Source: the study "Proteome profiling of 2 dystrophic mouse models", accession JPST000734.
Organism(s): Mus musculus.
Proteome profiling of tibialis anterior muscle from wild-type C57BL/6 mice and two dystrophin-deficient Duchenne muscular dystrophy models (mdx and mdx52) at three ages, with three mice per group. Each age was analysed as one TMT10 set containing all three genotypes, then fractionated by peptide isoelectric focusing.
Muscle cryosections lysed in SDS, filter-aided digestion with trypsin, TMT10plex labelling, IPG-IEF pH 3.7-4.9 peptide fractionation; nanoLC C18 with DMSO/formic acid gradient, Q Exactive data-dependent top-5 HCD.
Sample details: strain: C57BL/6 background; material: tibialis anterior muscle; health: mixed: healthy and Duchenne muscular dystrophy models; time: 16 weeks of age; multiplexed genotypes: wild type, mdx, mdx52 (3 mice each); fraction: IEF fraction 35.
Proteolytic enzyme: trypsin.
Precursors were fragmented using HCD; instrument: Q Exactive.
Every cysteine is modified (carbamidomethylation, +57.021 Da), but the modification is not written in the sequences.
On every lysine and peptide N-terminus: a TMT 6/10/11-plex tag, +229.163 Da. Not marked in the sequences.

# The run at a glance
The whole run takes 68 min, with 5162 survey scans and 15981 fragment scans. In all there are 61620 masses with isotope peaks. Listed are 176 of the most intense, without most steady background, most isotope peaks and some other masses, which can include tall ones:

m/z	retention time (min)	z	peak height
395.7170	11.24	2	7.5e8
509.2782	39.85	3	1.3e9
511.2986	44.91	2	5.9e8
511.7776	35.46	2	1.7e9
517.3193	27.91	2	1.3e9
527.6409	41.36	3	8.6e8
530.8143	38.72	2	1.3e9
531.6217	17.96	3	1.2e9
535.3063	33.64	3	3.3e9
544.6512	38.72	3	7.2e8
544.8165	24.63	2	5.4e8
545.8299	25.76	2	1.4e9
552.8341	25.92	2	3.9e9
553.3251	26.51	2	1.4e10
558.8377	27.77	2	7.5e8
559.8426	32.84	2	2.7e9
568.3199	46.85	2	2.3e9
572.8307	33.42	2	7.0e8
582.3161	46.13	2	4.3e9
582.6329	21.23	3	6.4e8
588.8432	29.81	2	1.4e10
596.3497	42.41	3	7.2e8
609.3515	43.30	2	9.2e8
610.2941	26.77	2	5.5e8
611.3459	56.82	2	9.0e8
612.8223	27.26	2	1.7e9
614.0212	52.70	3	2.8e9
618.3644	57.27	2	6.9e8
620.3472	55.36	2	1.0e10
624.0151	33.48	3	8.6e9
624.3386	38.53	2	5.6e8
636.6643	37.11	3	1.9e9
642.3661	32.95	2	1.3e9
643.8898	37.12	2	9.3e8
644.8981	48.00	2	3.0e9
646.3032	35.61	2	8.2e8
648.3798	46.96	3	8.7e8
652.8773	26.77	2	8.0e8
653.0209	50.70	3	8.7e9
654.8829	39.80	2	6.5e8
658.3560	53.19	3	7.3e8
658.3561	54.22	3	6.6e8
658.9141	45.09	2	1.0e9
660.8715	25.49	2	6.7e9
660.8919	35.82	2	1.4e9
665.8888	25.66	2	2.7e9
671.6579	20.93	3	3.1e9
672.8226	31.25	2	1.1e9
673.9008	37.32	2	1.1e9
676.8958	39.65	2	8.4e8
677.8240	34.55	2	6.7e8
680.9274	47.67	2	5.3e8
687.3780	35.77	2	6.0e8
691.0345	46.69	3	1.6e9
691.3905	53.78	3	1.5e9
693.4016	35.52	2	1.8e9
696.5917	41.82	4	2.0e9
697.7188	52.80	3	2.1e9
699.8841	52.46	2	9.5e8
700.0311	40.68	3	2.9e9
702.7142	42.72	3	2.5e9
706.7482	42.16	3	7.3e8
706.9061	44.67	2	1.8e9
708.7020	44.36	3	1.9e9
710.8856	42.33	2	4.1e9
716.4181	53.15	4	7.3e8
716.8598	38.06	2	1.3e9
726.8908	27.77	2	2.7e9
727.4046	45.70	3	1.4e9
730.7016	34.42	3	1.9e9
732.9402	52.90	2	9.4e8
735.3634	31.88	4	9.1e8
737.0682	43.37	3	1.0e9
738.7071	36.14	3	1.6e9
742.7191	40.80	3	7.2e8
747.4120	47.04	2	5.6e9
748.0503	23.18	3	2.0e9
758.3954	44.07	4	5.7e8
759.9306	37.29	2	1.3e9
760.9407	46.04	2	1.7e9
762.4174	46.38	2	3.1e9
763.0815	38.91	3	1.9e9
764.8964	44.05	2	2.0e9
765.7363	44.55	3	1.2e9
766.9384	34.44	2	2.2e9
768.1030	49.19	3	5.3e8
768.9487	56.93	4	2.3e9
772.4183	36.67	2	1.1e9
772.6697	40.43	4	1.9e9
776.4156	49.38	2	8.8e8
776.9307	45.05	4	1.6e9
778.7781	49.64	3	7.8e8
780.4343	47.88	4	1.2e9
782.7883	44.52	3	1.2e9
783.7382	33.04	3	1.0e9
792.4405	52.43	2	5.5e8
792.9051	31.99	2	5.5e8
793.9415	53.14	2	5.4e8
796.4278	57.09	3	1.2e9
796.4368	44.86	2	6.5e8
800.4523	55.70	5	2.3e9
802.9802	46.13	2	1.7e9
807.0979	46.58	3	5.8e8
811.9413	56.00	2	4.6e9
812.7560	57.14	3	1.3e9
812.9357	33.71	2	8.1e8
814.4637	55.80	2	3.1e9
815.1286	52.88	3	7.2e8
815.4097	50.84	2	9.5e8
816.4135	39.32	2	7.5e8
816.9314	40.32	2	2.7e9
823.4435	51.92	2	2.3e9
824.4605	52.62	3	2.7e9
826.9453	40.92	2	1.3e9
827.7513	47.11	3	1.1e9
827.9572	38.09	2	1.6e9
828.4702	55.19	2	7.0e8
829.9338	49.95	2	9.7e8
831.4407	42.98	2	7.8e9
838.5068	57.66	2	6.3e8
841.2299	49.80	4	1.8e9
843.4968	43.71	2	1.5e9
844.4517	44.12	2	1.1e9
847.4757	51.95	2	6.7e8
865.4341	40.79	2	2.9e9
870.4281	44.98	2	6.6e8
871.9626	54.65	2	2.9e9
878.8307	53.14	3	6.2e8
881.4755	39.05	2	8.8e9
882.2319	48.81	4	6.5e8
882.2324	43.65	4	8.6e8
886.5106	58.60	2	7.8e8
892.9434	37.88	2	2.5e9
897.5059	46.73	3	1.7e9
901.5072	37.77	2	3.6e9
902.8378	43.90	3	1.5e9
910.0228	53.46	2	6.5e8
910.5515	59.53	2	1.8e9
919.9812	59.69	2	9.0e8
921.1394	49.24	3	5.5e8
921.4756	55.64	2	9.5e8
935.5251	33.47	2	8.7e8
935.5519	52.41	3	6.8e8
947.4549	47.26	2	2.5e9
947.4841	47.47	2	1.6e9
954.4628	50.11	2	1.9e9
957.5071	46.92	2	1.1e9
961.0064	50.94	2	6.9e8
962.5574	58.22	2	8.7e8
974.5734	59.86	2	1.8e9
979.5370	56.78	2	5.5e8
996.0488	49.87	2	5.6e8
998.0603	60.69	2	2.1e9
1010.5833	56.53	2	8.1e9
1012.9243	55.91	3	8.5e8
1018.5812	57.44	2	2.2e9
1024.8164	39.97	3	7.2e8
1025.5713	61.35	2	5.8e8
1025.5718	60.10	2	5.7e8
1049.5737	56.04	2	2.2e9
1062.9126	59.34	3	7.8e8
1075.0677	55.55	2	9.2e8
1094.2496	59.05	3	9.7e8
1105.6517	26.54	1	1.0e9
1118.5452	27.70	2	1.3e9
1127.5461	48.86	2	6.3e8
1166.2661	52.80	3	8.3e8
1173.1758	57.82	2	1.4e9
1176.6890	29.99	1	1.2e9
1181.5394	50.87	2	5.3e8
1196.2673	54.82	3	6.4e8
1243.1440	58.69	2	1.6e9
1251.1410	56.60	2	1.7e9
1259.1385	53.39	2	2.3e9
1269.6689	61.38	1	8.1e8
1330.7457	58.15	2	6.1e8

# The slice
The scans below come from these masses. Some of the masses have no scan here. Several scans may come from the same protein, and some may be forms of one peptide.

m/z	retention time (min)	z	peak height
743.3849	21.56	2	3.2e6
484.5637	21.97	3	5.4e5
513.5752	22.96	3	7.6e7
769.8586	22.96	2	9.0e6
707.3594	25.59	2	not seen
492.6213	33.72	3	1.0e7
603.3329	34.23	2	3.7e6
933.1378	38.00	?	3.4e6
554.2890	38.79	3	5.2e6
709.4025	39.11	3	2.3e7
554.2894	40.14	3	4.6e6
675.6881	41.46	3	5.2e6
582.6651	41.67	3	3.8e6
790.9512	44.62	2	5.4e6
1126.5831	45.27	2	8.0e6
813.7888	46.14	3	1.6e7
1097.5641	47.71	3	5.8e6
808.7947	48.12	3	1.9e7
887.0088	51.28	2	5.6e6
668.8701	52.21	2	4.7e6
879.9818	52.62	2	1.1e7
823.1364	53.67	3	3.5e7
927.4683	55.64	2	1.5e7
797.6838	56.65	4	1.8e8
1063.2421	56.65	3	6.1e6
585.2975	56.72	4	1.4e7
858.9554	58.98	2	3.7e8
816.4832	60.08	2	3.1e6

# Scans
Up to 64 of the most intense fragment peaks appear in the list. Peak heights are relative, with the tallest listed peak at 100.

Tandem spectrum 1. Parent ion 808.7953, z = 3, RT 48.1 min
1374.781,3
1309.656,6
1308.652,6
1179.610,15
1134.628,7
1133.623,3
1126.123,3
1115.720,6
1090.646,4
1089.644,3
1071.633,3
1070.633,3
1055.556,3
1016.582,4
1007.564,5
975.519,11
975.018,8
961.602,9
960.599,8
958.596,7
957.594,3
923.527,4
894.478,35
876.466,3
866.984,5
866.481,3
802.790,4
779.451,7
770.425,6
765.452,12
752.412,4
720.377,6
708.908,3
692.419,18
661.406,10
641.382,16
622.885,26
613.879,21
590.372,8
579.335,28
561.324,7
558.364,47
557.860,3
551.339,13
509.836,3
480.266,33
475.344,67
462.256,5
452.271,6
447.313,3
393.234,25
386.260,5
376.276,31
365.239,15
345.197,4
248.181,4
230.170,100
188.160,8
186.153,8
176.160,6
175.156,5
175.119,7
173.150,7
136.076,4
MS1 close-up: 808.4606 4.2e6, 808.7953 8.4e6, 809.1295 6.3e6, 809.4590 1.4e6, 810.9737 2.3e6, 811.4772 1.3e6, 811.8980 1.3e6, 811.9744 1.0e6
Proposed peptide: YSVLSDLGDEPKADVK selected as M+1 (confidence 0.99)
Protein: Cardiomyopathy-associated protein 5 (Cmya5, E9QLJ0)
Interpreted peaks:
136.076	imm Y
230.170	whole tag
365.239	a1
376.276	y1
393.234	b1
452.271	a2
462.256	b2-H2O
475.344	y2
480.266	b2
509.836	y5^2+
551.339	a3
558.364	y6^2+
561.324	b3-H2O
579.335	b3
590.372	y3
613.879	y7-H2O^2+
622.885	y7^2+
641.382	int. PKAD
661.406	y4
692.419	b4
708.908	y9^2+
765.452	y10^2+
779.451	b5
802.790	precursor-NH3^3+
866.481	y12^2+
866.984	y12^2+ M+1
876.466	b6-H2O
894.478	b6
975.018	b14^2+
975.519	b14^2+ M+1
1007.564	b7
1115.720	y6
1179.610	b9
1308.652	b10
1309.656	b10 M+1

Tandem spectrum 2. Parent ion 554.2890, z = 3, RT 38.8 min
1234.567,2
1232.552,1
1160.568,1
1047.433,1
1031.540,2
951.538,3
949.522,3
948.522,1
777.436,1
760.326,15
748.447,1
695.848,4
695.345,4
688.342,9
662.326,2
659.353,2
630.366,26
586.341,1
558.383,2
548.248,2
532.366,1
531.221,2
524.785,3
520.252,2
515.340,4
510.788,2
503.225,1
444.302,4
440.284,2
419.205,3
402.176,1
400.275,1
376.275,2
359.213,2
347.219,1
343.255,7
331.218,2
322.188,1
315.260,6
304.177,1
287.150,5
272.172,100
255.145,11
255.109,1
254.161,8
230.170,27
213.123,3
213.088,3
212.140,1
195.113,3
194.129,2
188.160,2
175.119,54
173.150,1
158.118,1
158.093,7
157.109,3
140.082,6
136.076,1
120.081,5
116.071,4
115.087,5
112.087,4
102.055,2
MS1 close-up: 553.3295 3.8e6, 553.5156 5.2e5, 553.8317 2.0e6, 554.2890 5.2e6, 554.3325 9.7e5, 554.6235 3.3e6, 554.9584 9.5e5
Proposed peptide: no reliable match

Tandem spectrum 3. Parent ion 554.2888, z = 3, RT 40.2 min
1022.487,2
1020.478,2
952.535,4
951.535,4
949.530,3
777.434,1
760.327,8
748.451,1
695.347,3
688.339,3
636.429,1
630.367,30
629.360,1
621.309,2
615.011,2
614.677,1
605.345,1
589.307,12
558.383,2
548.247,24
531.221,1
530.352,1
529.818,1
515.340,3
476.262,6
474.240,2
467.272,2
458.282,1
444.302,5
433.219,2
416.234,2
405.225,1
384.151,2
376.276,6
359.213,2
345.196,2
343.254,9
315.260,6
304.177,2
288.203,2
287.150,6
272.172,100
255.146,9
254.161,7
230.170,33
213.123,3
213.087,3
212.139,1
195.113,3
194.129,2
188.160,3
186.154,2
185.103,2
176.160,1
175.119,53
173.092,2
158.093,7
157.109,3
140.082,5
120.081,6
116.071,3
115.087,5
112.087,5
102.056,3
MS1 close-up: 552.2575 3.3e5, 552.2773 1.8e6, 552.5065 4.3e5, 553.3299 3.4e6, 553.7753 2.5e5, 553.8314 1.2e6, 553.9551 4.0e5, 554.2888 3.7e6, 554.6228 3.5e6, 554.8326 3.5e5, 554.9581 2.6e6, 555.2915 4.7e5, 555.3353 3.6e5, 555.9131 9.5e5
Proposed peptide: unassigned

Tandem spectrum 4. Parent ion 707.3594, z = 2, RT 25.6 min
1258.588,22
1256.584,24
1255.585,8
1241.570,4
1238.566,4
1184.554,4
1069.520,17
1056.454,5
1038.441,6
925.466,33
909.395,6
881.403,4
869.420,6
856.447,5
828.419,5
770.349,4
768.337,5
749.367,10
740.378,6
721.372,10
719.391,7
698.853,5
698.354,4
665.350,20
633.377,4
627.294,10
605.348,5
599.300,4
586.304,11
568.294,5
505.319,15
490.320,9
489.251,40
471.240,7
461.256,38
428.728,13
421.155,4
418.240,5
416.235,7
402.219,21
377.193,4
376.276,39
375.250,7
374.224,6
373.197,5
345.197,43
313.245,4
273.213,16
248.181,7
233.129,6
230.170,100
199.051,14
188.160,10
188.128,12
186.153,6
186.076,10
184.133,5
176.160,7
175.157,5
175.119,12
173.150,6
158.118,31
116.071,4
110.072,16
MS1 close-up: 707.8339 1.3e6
Proposed peptide: DGSPYCEK (confidence 0.99)
Protein: Actin-binding LIM protein 1 (Ablim1, Q8K4G5)
Interpreted peaks:
230.170	whole tag
345.197	b1
374.224	a2
376.276	y1
402.219	b2
421.155	int. PYC
461.256	a3
471.240	b3-H2O
489.251	b3
505.319	y2
568.294	b4-H2O
586.304	b4
665.350	y3
698.354	precursor-H2O^2+
698.853	precursor-H2O^2+ M+1
721.372	a5
749.367	b5
828.419	y4
881.403	a6
909.395	b6
925.466	y5
1038.441	b7
1069.520	y7

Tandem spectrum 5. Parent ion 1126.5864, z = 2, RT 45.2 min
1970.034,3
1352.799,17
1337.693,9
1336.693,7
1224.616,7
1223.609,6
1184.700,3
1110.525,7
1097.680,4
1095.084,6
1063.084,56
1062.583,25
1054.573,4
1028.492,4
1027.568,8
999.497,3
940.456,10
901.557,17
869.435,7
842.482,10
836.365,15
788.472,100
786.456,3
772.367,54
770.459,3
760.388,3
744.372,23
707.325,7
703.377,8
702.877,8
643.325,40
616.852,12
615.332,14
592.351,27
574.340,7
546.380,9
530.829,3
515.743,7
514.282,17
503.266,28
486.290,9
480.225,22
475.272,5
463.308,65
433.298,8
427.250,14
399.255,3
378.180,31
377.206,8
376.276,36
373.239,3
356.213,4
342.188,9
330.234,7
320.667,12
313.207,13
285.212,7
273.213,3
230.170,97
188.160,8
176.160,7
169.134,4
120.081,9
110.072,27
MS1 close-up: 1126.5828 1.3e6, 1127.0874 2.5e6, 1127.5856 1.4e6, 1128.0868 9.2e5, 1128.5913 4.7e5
Proposed peptide: M[+15.9949]NSEEPASM[+15.9949]ILPVESK (confidence 0.99)
Protein: Cardiomyopathy-associated protein 5 (Cmya5, E9QLJ0)
Interpreted peaks:
230.170	whole tag
376.276	y1
377.206	b1
427.250	b2-CH4SO
463.308	y2
514.282	b3-CH4SO
574.340	y3-H2O
592.351	y3
643.325	b4-CH4SO
707.325	b4
770.459	y5-H2O
772.367	b5-CH4SO
788.472	y5
836.365	b5
901.557	y6
940.456	b7-CH4SO
1097.680	y8-CH4SO
1352.799	y11-CH4SO

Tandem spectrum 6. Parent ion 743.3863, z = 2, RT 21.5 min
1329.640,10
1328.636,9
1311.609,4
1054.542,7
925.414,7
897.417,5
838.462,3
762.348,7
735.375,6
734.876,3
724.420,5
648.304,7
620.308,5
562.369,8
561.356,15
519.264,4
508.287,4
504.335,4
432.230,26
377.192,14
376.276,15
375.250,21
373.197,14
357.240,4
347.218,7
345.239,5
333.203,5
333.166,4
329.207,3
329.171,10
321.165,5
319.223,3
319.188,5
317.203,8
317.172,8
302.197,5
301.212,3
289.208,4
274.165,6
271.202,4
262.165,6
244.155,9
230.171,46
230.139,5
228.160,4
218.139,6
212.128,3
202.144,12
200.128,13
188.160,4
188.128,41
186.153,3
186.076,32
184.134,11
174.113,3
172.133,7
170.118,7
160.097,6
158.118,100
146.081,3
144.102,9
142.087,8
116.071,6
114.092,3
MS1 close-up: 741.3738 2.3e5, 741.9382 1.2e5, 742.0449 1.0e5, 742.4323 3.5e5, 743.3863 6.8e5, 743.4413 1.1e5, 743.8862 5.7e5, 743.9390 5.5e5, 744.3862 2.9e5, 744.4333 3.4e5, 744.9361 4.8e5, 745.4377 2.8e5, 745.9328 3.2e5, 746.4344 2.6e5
Proposed peptide: SN[+0.9840]SENYGQK (confidence 0.99)
Protein: Cardiomyopathy-associated protein 5 (Cmya5, E9QLJ0)
Interpreted peaks:
230.171	whole tag
289.208	a1
317.203	b1
376.276	y1
432.230	b2
504.335	y2
519.264	b3
561.356	y3
620.308	a4
648.304	b4
724.420	y4
734.876	precursor-NH3^2+
735.375	precursor-NH3^2+ M+1
762.348	b5
838.462	y5
897.417	a6
925.414	b6
1054.542	y7

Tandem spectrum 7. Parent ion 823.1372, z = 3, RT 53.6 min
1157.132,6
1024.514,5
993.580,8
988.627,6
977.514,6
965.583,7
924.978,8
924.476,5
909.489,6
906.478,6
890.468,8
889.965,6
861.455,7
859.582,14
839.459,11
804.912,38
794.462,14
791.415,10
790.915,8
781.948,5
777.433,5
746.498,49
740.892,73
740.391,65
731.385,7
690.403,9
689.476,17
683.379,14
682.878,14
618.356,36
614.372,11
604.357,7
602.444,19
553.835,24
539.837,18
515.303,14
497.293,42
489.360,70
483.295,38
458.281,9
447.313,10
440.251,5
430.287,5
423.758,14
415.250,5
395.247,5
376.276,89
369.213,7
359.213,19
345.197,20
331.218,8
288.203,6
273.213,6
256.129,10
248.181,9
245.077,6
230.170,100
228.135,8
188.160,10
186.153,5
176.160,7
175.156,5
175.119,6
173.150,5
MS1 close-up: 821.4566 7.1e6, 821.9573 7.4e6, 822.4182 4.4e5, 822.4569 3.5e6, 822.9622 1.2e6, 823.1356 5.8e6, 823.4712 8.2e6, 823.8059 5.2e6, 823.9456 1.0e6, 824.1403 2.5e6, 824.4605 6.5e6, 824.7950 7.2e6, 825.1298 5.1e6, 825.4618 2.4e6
Proposed peptide: DKSGFIEEDELGSILK (confidence 0.99)
Protein: Parvalbumin alpha (Pvalb, P32848)
Interpreted peaks:
230.170	whole tag
245.077	int. ED
345.197	b1
376.276	y1
395.247	b3^2+
423.758	b4^2+
489.360	y2
497.293	b5^2+
553.835	b6^2+
602.444	y3
618.356	b7^2+
682.878	b8^2+
683.379	b8^2+ M+1
689.476	y4
731.385	b9-H2O^2+
740.391	b9^2+
740.892	b9^2+ M+1
746.498	y5
804.912	b10^2+
859.582	y6
861.455	b11^2+
889.965	b12^2+
890.468	b12^2+ M+1
924.476	b13-H2O^2+
924.978	b13-H2O^2+ M+1
965.583	a5
988.627	y7
993.580	b5

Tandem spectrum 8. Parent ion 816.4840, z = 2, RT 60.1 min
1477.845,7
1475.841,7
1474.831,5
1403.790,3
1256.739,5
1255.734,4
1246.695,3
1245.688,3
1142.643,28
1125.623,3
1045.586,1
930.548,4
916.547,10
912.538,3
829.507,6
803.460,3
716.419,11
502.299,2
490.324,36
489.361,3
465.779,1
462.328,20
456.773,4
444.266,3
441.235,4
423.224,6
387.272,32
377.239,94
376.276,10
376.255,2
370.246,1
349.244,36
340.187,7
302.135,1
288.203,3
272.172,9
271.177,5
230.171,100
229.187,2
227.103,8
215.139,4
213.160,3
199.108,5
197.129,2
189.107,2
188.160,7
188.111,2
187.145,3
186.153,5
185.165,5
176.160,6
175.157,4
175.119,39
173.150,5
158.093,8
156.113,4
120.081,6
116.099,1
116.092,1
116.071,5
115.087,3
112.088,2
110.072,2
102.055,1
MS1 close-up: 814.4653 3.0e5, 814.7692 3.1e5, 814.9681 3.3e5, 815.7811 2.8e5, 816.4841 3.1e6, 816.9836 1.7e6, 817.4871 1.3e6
Proposed peptide: FIPEITISDVLR (confidence 0.99)
Protein: L-2-hydroxyglutarate dehydrogenase, mitochondrial (L2hgdh, Q91YP0)
Interpreted peaks:
102.055	imm E
112.088	imm R-NH3
120.081	imm F
158.093	y1-NH3
175.119	y1
185.165	int. VL-CO
187.145	int. IT-CO
197.129	int. IT-H2O
199.108	int. PE-CO
213.160	int. VL
215.139	int. IT
227.103	int. PE
230.171	whole tag
271.177	y2-NH3
288.203	y2
302.135	int. SDV
340.187	int. IPE
349.244	a1
370.246	y3-NH3
377.239	b1
387.272	y3
441.235	int. PEIT
462.328	a2
490.324	b2
502.299	y4
716.419	b4
803.460	y7
829.507	b5
912.538	b6-H2O
916.547	y8
930.548	b6
1045.586	y9
1125.623	y10-NH3
1142.643	y10
1245.688	b9
1246.695	b9 M+1
1255.734	y11
1256.739	y11 M+1

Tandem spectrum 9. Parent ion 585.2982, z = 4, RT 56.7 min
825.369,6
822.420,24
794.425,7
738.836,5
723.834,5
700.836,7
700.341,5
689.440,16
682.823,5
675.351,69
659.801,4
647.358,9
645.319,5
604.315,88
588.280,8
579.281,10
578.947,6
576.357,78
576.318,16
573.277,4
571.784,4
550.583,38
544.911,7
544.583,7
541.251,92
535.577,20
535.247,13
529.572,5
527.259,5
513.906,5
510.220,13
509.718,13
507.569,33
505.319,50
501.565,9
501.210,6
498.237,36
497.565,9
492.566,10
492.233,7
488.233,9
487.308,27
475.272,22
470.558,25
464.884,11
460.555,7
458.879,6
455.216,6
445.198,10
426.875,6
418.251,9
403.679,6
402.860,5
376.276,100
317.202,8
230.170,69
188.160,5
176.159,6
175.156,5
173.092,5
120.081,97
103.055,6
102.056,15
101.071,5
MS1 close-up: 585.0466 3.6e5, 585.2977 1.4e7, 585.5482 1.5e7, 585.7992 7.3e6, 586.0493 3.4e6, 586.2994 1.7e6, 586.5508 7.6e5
Proposed peptide: STGEAFVQFASQEIAEK with a calcium ion in place of two protons (+37.947 Da) (unlocalised) (confidence 0.90)
Protein: Heterogeneous nuclear ribonucleoprotein H2 (Hnrnph2, P70333) (or a close relative)
Interpreted peaks:
101.071	imm Q
102.056	imm E
120.081	imm F
230.170	whole tag
317.202	b1
376.276	y1
418.251	b2
475.272	b3
487.308	y2-H2O
505.319	y2
527.259	y7-H2O^2+
571.784	y8^2+
576.318	a4
576.357	y3
604.315	b4
645.319	y9^2+
647.358	a5
675.351	b5
689.440	y4
700.341	y10-H2O^2+
700.836	y10-NH3^2+
794.425	a6
822.420	b6

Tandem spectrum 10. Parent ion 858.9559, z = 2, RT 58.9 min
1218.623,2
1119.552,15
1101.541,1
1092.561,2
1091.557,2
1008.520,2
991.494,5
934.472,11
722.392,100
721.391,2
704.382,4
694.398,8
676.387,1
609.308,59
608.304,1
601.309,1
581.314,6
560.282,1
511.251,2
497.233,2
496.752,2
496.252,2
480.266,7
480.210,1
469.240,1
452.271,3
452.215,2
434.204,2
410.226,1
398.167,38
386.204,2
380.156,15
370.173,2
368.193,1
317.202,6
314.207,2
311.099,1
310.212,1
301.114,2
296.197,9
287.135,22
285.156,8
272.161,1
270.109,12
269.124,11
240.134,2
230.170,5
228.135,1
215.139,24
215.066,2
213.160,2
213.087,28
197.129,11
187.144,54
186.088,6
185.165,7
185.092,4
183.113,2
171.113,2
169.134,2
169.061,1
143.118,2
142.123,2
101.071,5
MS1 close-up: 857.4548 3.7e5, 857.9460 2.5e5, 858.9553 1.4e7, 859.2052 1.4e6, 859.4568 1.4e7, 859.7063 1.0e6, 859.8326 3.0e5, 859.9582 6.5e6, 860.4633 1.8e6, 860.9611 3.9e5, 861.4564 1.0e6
Proposed peptide: no peptide assigned

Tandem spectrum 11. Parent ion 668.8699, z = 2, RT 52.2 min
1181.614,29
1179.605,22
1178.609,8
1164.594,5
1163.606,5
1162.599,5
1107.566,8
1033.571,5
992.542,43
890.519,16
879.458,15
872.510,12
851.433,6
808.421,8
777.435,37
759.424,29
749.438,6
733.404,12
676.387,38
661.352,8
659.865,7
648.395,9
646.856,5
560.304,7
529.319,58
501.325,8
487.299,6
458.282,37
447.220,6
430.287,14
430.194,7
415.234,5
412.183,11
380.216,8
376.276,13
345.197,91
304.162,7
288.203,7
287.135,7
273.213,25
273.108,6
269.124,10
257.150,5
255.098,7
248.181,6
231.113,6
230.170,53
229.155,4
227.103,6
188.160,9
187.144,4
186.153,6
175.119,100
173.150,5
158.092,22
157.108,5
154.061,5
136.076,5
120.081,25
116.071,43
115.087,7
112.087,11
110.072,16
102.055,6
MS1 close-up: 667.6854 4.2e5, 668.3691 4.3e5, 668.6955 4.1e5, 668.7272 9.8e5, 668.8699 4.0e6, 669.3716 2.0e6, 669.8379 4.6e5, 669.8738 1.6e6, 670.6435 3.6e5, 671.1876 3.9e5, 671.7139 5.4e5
Proposed peptide: DLAFTLE[+14.0157]ER (confidence 0.90)
Protein: NADP-dependent malic enzyme (Me1, P06801)
Interpreted peaks:
102.055	imm E
112.087	imm R-NH3
120.081	imm F
157.108	y1-H2O
158.092	y1-NH3
175.119	y1
229.155	int. LE[+14.0157]-CO
230.170	whole tag
255.098	int. E[+14.0157]E-H2O
257.150	int. LE[+14.0157]
273.108	int. E[+14.0157]E
287.135	y2-NH3
304.162	y2
345.197	b1
430.194	y3-NH3
430.287	a2
447.220	y3
458.282	b2
501.325	a3
529.319	b3
560.304	y4
648.395	a4
659.865	precursor-H2O^2+
661.352	y5
676.387	b4
749.438	a5
759.424	b5-H2O
777.435	b5
808.421	y6
872.510	b6-H2O
879.458	y7
890.519	b6
992.542	y8
1033.571	b7

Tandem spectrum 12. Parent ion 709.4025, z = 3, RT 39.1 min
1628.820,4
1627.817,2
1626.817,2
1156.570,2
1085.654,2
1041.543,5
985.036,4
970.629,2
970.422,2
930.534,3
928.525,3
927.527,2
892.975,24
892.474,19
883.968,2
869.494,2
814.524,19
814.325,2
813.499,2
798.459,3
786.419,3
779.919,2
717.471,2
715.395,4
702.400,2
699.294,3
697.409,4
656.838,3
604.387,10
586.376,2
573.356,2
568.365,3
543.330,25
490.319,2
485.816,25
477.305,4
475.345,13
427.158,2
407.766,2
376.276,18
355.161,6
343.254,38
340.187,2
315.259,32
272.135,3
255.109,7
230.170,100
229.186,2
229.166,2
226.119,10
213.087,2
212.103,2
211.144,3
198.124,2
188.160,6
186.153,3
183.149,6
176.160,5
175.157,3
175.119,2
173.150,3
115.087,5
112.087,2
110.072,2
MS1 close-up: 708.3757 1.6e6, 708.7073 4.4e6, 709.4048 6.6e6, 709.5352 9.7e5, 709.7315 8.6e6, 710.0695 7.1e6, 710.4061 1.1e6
Proposed peptide: LPQETAGN[+0.9840]DRPIEVK (confidence 0.99)
Protein: Protein phosphatase 1 regulatory subunit 3A (Ppp1r3a, Q99MR9)
Interpreted peaks:
112.087	imm R-NH3
183.149	int. PI-CO
198.124	int. PQ-CO
211.144	int. PI
226.119	int. PQ
230.170	whole tag
272.135	int. DR
315.259	a1
340.187	int. PIE
343.254	b1
355.161	int. PQE
376.276	y1
407.766	y5^2+
475.345	y2
477.305	y6-NH3^2+
485.816	y6^2+
543.330	y7^2+
568.365	b3
586.376	y3-H2O
604.387	y3
656.838	b10^2+
697.409	b4
715.395	y11^2+
717.471	y4
779.919	y12^2+
798.459	b5
814.524	y5
869.494	b6
883.968	y14-NH3^2+
892.474	y14^2+
892.975	y14^2+ M+1
970.629	y6
1041.543	b8
1085.654	y7
1156.570	b9

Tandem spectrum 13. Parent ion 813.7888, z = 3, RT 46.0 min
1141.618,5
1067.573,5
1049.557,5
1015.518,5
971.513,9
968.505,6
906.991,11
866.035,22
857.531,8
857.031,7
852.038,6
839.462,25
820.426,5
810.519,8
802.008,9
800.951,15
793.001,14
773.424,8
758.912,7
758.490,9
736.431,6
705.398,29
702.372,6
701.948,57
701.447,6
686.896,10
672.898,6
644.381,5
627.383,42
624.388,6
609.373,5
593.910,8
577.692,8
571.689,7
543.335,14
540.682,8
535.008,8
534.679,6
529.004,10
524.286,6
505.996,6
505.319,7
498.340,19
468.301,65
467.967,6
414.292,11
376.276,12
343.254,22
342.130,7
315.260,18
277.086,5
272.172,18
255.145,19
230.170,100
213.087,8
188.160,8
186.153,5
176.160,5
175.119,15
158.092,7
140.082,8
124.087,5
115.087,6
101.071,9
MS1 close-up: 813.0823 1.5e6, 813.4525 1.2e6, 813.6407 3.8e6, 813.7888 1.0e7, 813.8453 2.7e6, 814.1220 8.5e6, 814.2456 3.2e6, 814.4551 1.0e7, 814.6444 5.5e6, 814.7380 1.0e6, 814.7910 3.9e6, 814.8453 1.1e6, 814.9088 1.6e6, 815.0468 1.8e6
Proposed peptide: IAETEQNKVEPDELLPR (confidence 0.99)
Protein: Cardiomyopathy-associated protein 5 (Cmya5, E9QLJ0)
Interpreted peaks:
101.071	imm Q
158.092	y1-NH3
175.119	y1
230.170	whole tag
255.145	y2-NH3
272.172	y2
315.260	a1
342.130	int. EPD
343.254	b1
414.292	b2
498.340	y4
543.335	b3
609.373	y5-H2O
627.383	y5
644.381	b4
686.896	b8^2+
736.431	b9^2+
773.424	b5
800.951	b10^2+
839.462	y7
906.991	b12^2+
968.505	y8
971.513	b13^2+
1015.518	b7
1049.557	y9-H2O
1067.573	y9

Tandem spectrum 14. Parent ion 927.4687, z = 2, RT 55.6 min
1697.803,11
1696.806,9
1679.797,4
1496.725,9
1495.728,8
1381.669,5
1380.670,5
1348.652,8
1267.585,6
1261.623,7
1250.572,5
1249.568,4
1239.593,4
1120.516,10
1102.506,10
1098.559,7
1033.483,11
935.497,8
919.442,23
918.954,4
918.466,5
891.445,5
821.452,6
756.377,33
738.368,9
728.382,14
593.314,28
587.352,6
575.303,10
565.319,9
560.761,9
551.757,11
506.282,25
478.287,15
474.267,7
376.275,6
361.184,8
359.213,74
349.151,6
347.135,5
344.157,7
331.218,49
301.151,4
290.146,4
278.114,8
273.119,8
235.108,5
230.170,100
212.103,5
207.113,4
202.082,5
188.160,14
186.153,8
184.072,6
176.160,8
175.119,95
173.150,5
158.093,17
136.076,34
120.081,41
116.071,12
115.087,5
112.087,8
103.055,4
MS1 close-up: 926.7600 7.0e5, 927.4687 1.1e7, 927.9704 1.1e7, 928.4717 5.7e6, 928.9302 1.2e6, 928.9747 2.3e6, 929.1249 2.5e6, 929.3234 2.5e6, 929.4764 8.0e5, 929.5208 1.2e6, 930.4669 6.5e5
Proposed peptide: EFSYYNSFLIADR (confidence 0.99)
Protein: Secernin-3 (Scrn3, Q3TMH2)
Interpreted peaks:
112.087	imm R-NH3
120.081	imm F
136.076	imm Y
158.093	y1-NH3
175.119	y1
184.072	int. NS-H2O
202.082	int. NS
207.113	int. FS-CO
230.170	whole tag
235.108	int. FS
273.119	y2-NH3
278.114	int. YN
290.146	y2
331.218	a1
344.157	y3-NH3
349.151	int. NSF
359.213	b1
361.184	y3
474.267	y4
478.287	a2
506.282	b2
565.319	a3
575.303	b3-H2O
587.352	y5
593.314	b3
728.382	a4
738.368	b4-H2O
756.377	b4
821.452	y7
891.445	a5
918.466	precursor-H2O^2+
918.954	precursor-NH3^2+
919.442	b5
935.497	y8
1033.483	b6
1098.559	y9
1102.506	b7-H2O
1120.516	b7
1239.593	a8
1249.568	b8-H2O
1250.572	b8-H2O M+1
1261.623	y10
1267.585	b8
1348.652	y11
1380.670	b9
1381.669	b9 M+1
1495.728	y12
1496.725	y12 M+1

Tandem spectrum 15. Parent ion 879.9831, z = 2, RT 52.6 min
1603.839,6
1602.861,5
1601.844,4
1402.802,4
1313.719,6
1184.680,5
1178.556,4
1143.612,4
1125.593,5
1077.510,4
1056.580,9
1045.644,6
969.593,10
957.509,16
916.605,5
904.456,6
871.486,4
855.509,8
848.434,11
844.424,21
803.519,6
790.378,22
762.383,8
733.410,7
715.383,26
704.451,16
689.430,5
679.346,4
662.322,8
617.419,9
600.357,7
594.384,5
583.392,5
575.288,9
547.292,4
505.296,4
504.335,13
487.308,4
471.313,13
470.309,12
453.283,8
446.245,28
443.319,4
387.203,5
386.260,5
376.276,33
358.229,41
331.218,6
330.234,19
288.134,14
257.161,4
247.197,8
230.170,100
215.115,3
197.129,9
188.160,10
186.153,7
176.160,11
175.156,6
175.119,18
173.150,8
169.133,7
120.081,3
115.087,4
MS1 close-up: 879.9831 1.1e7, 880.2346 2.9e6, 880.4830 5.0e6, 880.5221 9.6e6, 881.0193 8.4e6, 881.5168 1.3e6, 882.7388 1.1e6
Proposed peptide: TDESQPW[+3.9949]VLPVVR (confidence 0.90)
Protein: Aspartate aminotransferase, cytoplasmic (Got1, P05201)
Interpreted peaks:
175.119	y1
230.170	whole tag
257.161	y2-NH3
331.218	b1
387.203	int. PW[+3.9949]V
446.245	b2
453.283	y4-NH3
470.309	y4
547.292	a3
575.288	b3
583.392	y5
662.322	b4
762.383	a5
790.378	b5
855.509	y7-NH3
969.593	y8
1077.510	b7
1184.680	y10
1313.719	y11

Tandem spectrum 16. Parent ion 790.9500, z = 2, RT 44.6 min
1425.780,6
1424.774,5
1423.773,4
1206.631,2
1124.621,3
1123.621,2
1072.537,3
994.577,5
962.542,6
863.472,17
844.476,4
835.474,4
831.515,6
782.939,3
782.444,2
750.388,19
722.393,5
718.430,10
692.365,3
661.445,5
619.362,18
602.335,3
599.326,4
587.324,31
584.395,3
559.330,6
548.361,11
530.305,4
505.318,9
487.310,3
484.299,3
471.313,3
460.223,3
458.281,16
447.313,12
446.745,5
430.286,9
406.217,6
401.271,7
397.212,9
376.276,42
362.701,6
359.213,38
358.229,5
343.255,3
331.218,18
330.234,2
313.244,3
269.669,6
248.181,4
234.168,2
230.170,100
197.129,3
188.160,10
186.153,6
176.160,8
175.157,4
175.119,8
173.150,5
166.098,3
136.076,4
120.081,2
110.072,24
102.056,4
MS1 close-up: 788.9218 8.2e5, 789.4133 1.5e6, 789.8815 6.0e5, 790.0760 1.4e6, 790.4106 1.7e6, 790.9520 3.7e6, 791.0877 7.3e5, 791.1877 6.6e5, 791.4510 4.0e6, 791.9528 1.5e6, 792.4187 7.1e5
Proposed peptide: Q[+0.9840]VEYLVNEK (confidence 0.99)
Protein: Aspartate aminotransferase, cytoplasmic (Got1, P05201)
Interpreted peaks:
102.056	imm E
136.076	imm Y
230.170	whole tag
331.218	a1
359.213	b1
376.276	y1
430.286	a2
458.281	b2
487.310	y2-H2O
505.318	y2
559.330	a3
587.324	b3
602.335	y3-NH3
619.362	y3
718.430	y4
722.393	a4
750.388	b4
782.444	precursor-NH3^2+
782.939	precursor-NH3^2+ M+1
831.515	y5
835.474	a5
863.472	b5
962.542	b6
994.577	y6
1123.621	y7
1124.621	y7 M+1

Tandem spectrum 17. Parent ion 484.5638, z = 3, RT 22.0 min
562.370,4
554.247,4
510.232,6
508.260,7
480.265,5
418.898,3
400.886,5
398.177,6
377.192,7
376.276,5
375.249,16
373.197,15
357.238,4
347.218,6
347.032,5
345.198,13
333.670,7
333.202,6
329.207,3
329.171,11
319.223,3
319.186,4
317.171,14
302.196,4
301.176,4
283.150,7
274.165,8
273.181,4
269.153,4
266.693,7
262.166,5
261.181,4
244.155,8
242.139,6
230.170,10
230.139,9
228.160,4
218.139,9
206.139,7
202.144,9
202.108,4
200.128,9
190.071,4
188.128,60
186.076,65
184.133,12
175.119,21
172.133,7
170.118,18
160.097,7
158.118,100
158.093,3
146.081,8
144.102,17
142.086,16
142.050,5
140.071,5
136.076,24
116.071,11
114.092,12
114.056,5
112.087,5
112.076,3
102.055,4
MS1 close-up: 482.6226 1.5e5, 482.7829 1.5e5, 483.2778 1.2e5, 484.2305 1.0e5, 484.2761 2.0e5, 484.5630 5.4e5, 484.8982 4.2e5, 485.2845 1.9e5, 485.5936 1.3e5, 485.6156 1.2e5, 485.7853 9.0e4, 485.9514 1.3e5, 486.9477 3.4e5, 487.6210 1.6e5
Proposed peptide: DYYDRGYDR (confidence 0.70)
Protein: Transformer-2 protein homolog beta (Tra2b, P62996), if the peptide is right
Interpreted peaks:
112.087	imm R-NH3
136.076	imm Y
158.093	y1-NH3
175.119	y1
230.170	whole tag
333.670	y5^2+
345.198	b1
480.265	a2
508.260	b2
510.232	y4
554.247	y8^2+

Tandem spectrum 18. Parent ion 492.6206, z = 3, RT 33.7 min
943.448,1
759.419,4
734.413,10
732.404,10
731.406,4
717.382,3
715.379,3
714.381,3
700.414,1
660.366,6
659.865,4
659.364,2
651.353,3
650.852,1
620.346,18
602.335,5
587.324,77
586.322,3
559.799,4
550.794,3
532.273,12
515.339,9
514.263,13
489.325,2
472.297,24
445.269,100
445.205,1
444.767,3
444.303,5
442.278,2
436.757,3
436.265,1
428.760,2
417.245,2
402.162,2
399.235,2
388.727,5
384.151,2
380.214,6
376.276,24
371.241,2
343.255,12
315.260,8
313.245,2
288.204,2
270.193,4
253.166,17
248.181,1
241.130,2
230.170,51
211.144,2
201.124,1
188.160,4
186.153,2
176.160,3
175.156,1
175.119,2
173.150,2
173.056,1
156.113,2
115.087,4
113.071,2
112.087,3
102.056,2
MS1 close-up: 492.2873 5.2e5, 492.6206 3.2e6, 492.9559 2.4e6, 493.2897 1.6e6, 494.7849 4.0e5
Proposed peptide: LEDIREDK (confidence 0.99)
Protein: Xin actin-binding repeat-containing protein 2 (Xirp2, Q4U4S6)
Interpreted peaks:
102.056	imm E
112.087	imm R-NH3
230.170	whole tag
270.193	int. IR
315.260	a1
343.255	b1
376.276	y1
380.214	y4-NH3^2+
388.727	y4^2+
399.235	int. IRE
428.760	b5^2+
436.265	y5-H2O^2+
436.757	y5-NH3^2+
444.303	a2
445.269	y5^2+
472.297	b2
514.263	int. EDIR
550.794	b7^2+
587.324	b3
602.335	y3-H2O
620.346	y3
700.414	b4
759.419	y4-NH3

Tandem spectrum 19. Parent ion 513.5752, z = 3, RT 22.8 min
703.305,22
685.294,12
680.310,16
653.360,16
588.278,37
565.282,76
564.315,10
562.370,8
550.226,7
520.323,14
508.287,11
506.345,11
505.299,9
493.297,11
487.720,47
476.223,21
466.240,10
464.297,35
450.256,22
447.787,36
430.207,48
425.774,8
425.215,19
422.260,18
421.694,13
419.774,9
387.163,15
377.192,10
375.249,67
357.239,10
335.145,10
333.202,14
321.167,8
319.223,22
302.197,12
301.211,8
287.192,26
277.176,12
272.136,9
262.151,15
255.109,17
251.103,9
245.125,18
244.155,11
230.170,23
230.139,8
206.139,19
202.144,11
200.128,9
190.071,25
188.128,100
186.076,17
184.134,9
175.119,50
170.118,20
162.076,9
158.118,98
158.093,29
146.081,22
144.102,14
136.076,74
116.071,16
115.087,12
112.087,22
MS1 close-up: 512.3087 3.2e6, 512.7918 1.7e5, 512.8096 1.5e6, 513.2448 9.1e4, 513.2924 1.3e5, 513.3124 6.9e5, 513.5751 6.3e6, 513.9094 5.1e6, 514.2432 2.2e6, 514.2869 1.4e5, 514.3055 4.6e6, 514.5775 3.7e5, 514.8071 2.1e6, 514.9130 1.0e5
Proposed peptide: GYDDRDYYSR (confidence 0.99)
Protein: Transformer-2 protein homolog beta (Tra2b, P62996)
Interpreted peaks:
112.087	imm R-NH3
136.076	imm Y
158.093	y1-NH3
175.119	y1
230.170	whole tag
245.125	y2-NH3
262.151	y2
287.192	b1
387.163	int. DDR
421.694	y6-NH3^2+
422.260	a2
425.215	y3
430.207	y6^2+
450.256	b2
476.223	b6^2+
487.720	y7^2+
550.226	int. YDDR
565.282	b3
588.278	y4
680.310	b4
685.294	y5-H2O
703.305	y5

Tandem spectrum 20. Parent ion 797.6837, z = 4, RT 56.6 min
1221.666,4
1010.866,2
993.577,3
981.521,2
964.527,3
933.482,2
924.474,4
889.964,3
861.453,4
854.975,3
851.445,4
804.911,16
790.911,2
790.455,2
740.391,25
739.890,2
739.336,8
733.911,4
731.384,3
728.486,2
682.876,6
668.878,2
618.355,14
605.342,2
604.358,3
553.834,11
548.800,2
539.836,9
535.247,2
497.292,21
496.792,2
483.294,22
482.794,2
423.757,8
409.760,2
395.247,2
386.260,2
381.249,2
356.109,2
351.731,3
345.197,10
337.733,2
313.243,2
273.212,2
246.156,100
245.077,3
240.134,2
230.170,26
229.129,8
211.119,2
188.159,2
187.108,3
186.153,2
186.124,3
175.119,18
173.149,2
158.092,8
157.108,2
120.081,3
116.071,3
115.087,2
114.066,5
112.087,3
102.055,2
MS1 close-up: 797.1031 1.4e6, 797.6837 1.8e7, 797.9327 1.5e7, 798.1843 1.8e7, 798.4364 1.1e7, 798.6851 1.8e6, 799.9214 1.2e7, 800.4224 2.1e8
Compared with scan 7, this peptide measures about 720.32 Da heavier. Recurring here: scan 7's b5^2+, b6^2+, b7^2+, b8^2+, b9^2+, b10^2+, b11^2+ and b12^2+.
Proposed peptide: DKSGFIEEDELGSILKGFSSDAR (confidence 0.99)
Protein: Parvalbumin alpha (Pvalb, P32848)
Interpreted peaks:
102.055	imm E
112.087	imm R-NH3
120.081	imm F
157.108	y1-H2O
158.092	y1-NH3
175.119	y1
229.129	y2-NH3
230.170	whole tag
245.077	int. ED
246.156	y2
345.197	b1
351.731	b2^2+
395.247	b3^2+
423.757	b4^2+
497.292	b5^2+
535.247	y5
548.800	y8^2+
553.834	b6^2+
605.342	y9^2+
618.355	b7^2+
682.876	b8^2+
731.384	b9-H2O^2+
733.911	y12^2+
739.336	y7
740.391	b9^2+
790.455	y13^2+
804.911	b10^2+
854.975	y14^2+
861.453	b11^2+
889.964	b12^2+
924.474	b13-H2O^2+
933.482	b13^2+
981.521	b21^3+
993.577	b5

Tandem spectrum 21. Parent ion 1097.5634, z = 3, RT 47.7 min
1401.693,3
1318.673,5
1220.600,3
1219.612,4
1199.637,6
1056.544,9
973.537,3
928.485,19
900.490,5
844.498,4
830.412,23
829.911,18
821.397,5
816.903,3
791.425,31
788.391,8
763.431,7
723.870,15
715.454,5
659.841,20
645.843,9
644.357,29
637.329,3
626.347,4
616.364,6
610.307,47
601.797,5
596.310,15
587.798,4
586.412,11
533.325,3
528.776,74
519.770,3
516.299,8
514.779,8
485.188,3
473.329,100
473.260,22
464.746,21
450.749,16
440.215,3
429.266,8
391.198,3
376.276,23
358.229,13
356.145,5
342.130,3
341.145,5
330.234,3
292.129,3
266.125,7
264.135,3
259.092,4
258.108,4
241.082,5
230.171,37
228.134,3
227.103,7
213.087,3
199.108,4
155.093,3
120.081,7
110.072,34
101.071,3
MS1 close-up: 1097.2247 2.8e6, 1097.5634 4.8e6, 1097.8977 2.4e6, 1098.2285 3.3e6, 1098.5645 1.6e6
Proposed peptide: QASQFHQYVQETVIDSPEEEELPK selected as M+1 (confidence 0.99)
Protein: Xin actin-binding repeat-containing protein 2 (Xirp2, Q4U4S6)
Interpreted peaks:
101.071	imm Q
110.072	imm H
120.081	imm F
199.108	int. PE-CO
227.103	int. PE
228.134	int. VQ
230.171	whole tag
241.082	int. EE-H2O
258.108	int. QE
259.092	int. EE
264.135	int. QY-CO
266.125	int. HQ
292.129	int. QY
330.234	a1
356.145	int. PEE
358.229	b1
376.276	y1
391.198	int. QYV
429.266	b2
464.746	b6^2+
473.329	y2
485.188	int. PEEE
516.299	b3
519.770	b7-H2O^2+
528.776	b7^2+
586.412	y3
601.797	b8-NH3^2+
610.307	b8^2+
616.364	a4
626.347	b4-H2O
644.357	b4
659.841	b9^2+
715.454	y4
723.870	b10^2+
763.431	a5
788.391	b11^2+
791.425	b5
829.911	b12-H2O^2+
830.412	b12-H2O^2+ M+1
844.498	y5
900.490	a6
928.485	b6
973.537	y6
1056.544	b7
1199.637	y8
1219.612	b8
1318.673	b9
1401.693	y10

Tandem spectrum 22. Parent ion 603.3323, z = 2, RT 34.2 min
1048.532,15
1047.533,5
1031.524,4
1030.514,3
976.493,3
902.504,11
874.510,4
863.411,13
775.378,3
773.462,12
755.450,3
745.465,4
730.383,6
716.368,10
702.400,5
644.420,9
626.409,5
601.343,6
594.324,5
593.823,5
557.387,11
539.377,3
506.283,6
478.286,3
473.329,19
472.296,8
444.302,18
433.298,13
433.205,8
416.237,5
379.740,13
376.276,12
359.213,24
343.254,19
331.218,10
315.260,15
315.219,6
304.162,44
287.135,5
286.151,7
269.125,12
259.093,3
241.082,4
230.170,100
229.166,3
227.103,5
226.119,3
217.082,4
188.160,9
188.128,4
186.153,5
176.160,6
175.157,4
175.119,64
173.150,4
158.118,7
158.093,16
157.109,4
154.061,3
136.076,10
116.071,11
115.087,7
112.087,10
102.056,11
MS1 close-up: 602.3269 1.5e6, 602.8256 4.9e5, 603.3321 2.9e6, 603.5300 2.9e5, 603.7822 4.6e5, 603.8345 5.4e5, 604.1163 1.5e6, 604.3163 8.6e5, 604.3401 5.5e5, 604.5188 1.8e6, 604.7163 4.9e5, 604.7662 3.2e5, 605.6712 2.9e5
Proposed peptide: ITLSEEER (confidence 0.99)
Protein: Cardiomyopathy-associated protein 5 (Cmya5, E9QLJ0) (or a close relative)
Interpreted peaks:
102.056	imm E
112.087	imm R-NH3
157.109	y1-H2O
158.093	y1-NH3
175.119	y1
230.170	whole tag
286.151	y2-H2O
287.135	y2-NH3
304.162	y2
315.260	a1
343.254	b1
433.205	y3
444.302	b2
539.377	b3-H2O
557.387	b3
594.324	precursor-H2O^2+
626.409	b4-H2O
644.420	b4
745.465	a5
755.450	b5-H2O
773.462	b5
863.411	y7
874.510	a6
902.504	b6

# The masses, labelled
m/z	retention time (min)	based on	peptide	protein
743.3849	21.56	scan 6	SN[+0.9840]SENYGQK	Cmya5
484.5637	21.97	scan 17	DYYDRGYDR (uncertain)	Tra2b, if the peptide is right
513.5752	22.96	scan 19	GYDDRDYYSR	Tra2b
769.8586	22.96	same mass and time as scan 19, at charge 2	GYDDRDYYSR	Tra2b
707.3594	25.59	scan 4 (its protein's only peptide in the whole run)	DGSPYCEK	Ablim1 (rests on one peptide)
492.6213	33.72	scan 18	LEDIREDK	Xirp2
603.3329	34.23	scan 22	ITLSEEER	Cmya5 (or a close relative)
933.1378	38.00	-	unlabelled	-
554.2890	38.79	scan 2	unlabelled	-
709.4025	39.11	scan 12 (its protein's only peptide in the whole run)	LPQETAGN[+0.9840]DRPIEVK	Ppp1r3a (rests on one peptide)
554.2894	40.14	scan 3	unlabelled	-
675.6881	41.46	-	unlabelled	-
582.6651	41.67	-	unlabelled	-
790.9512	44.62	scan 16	Q[+0.9840]VEYLVNEK	Got1
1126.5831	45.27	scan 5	M[+15.9949]NSEEPASM[+15.9949]ILPVESK	Cmya5
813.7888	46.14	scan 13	IAETEQNKVEPDELLPR	Cmya5
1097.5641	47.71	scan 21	QASQFHQYVQETVIDSPEEEELPK selected as M+1	Xirp2
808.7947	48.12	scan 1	YSVLSDLGDEPKADVK selected as M+1	Cmya5
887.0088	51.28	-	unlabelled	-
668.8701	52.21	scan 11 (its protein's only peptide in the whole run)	DLAFTLE[+14.0157]ER	Me1 (rests on one peptide)
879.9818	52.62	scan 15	TDESQPW[+3.9949]VLPVVR	Got1
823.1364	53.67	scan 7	DKSGFIEEDELGSILK	Pvalb
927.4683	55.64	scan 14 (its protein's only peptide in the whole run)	EFSYYNSFLIADR	Scrn3 (rests on one peptide)
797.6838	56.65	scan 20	DKSGFIEEDELGSILKGFSSDAR	Pvalb
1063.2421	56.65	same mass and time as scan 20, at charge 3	DKSGFIEEDELGSILKGFSSDAR	Pvalb
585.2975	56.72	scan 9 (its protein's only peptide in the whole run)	STGEAFVQFASQEIAEK and a calcium ion in place of two protons (+37.947 Da), position not fixed by the fragments	Hnrnph2 (or a close relative) (rests on one peptide)
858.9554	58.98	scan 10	unlabelled	-
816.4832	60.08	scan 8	FIPEITISDVLR	L2hgdh

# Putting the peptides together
- Scans 1, 5, 6, 13 and 22: 5 peptides of Cardiomyopathy-associated protein 5 (Cmya5, E9QLJ0). These scans cover residues 730-737, 1124-1140, 1352-1367, 2014-2022 and 2127-2142 of its 3676 residues. 1 of the peptides could also come from a close relative.
- Scans 7 and 20: 2 peptides of Parvalbumin alpha (Pvalb, P32848). These scans cover residues 54-76 of its 110 residues.
- Scans 15 and 16: 2 peptides of Aspartate aminotransferase, cytoplasmic (Got1, P05201). These scans cover residues 43-55 and 370-378 of its 413 residues.
- Scans 18 and 21: 2 peptides of Xin actin-binding repeat-containing protein 2 (Xirp2, Q4U4S6). These scans cover residues 108-131 and 693-700 of its 3784 residues.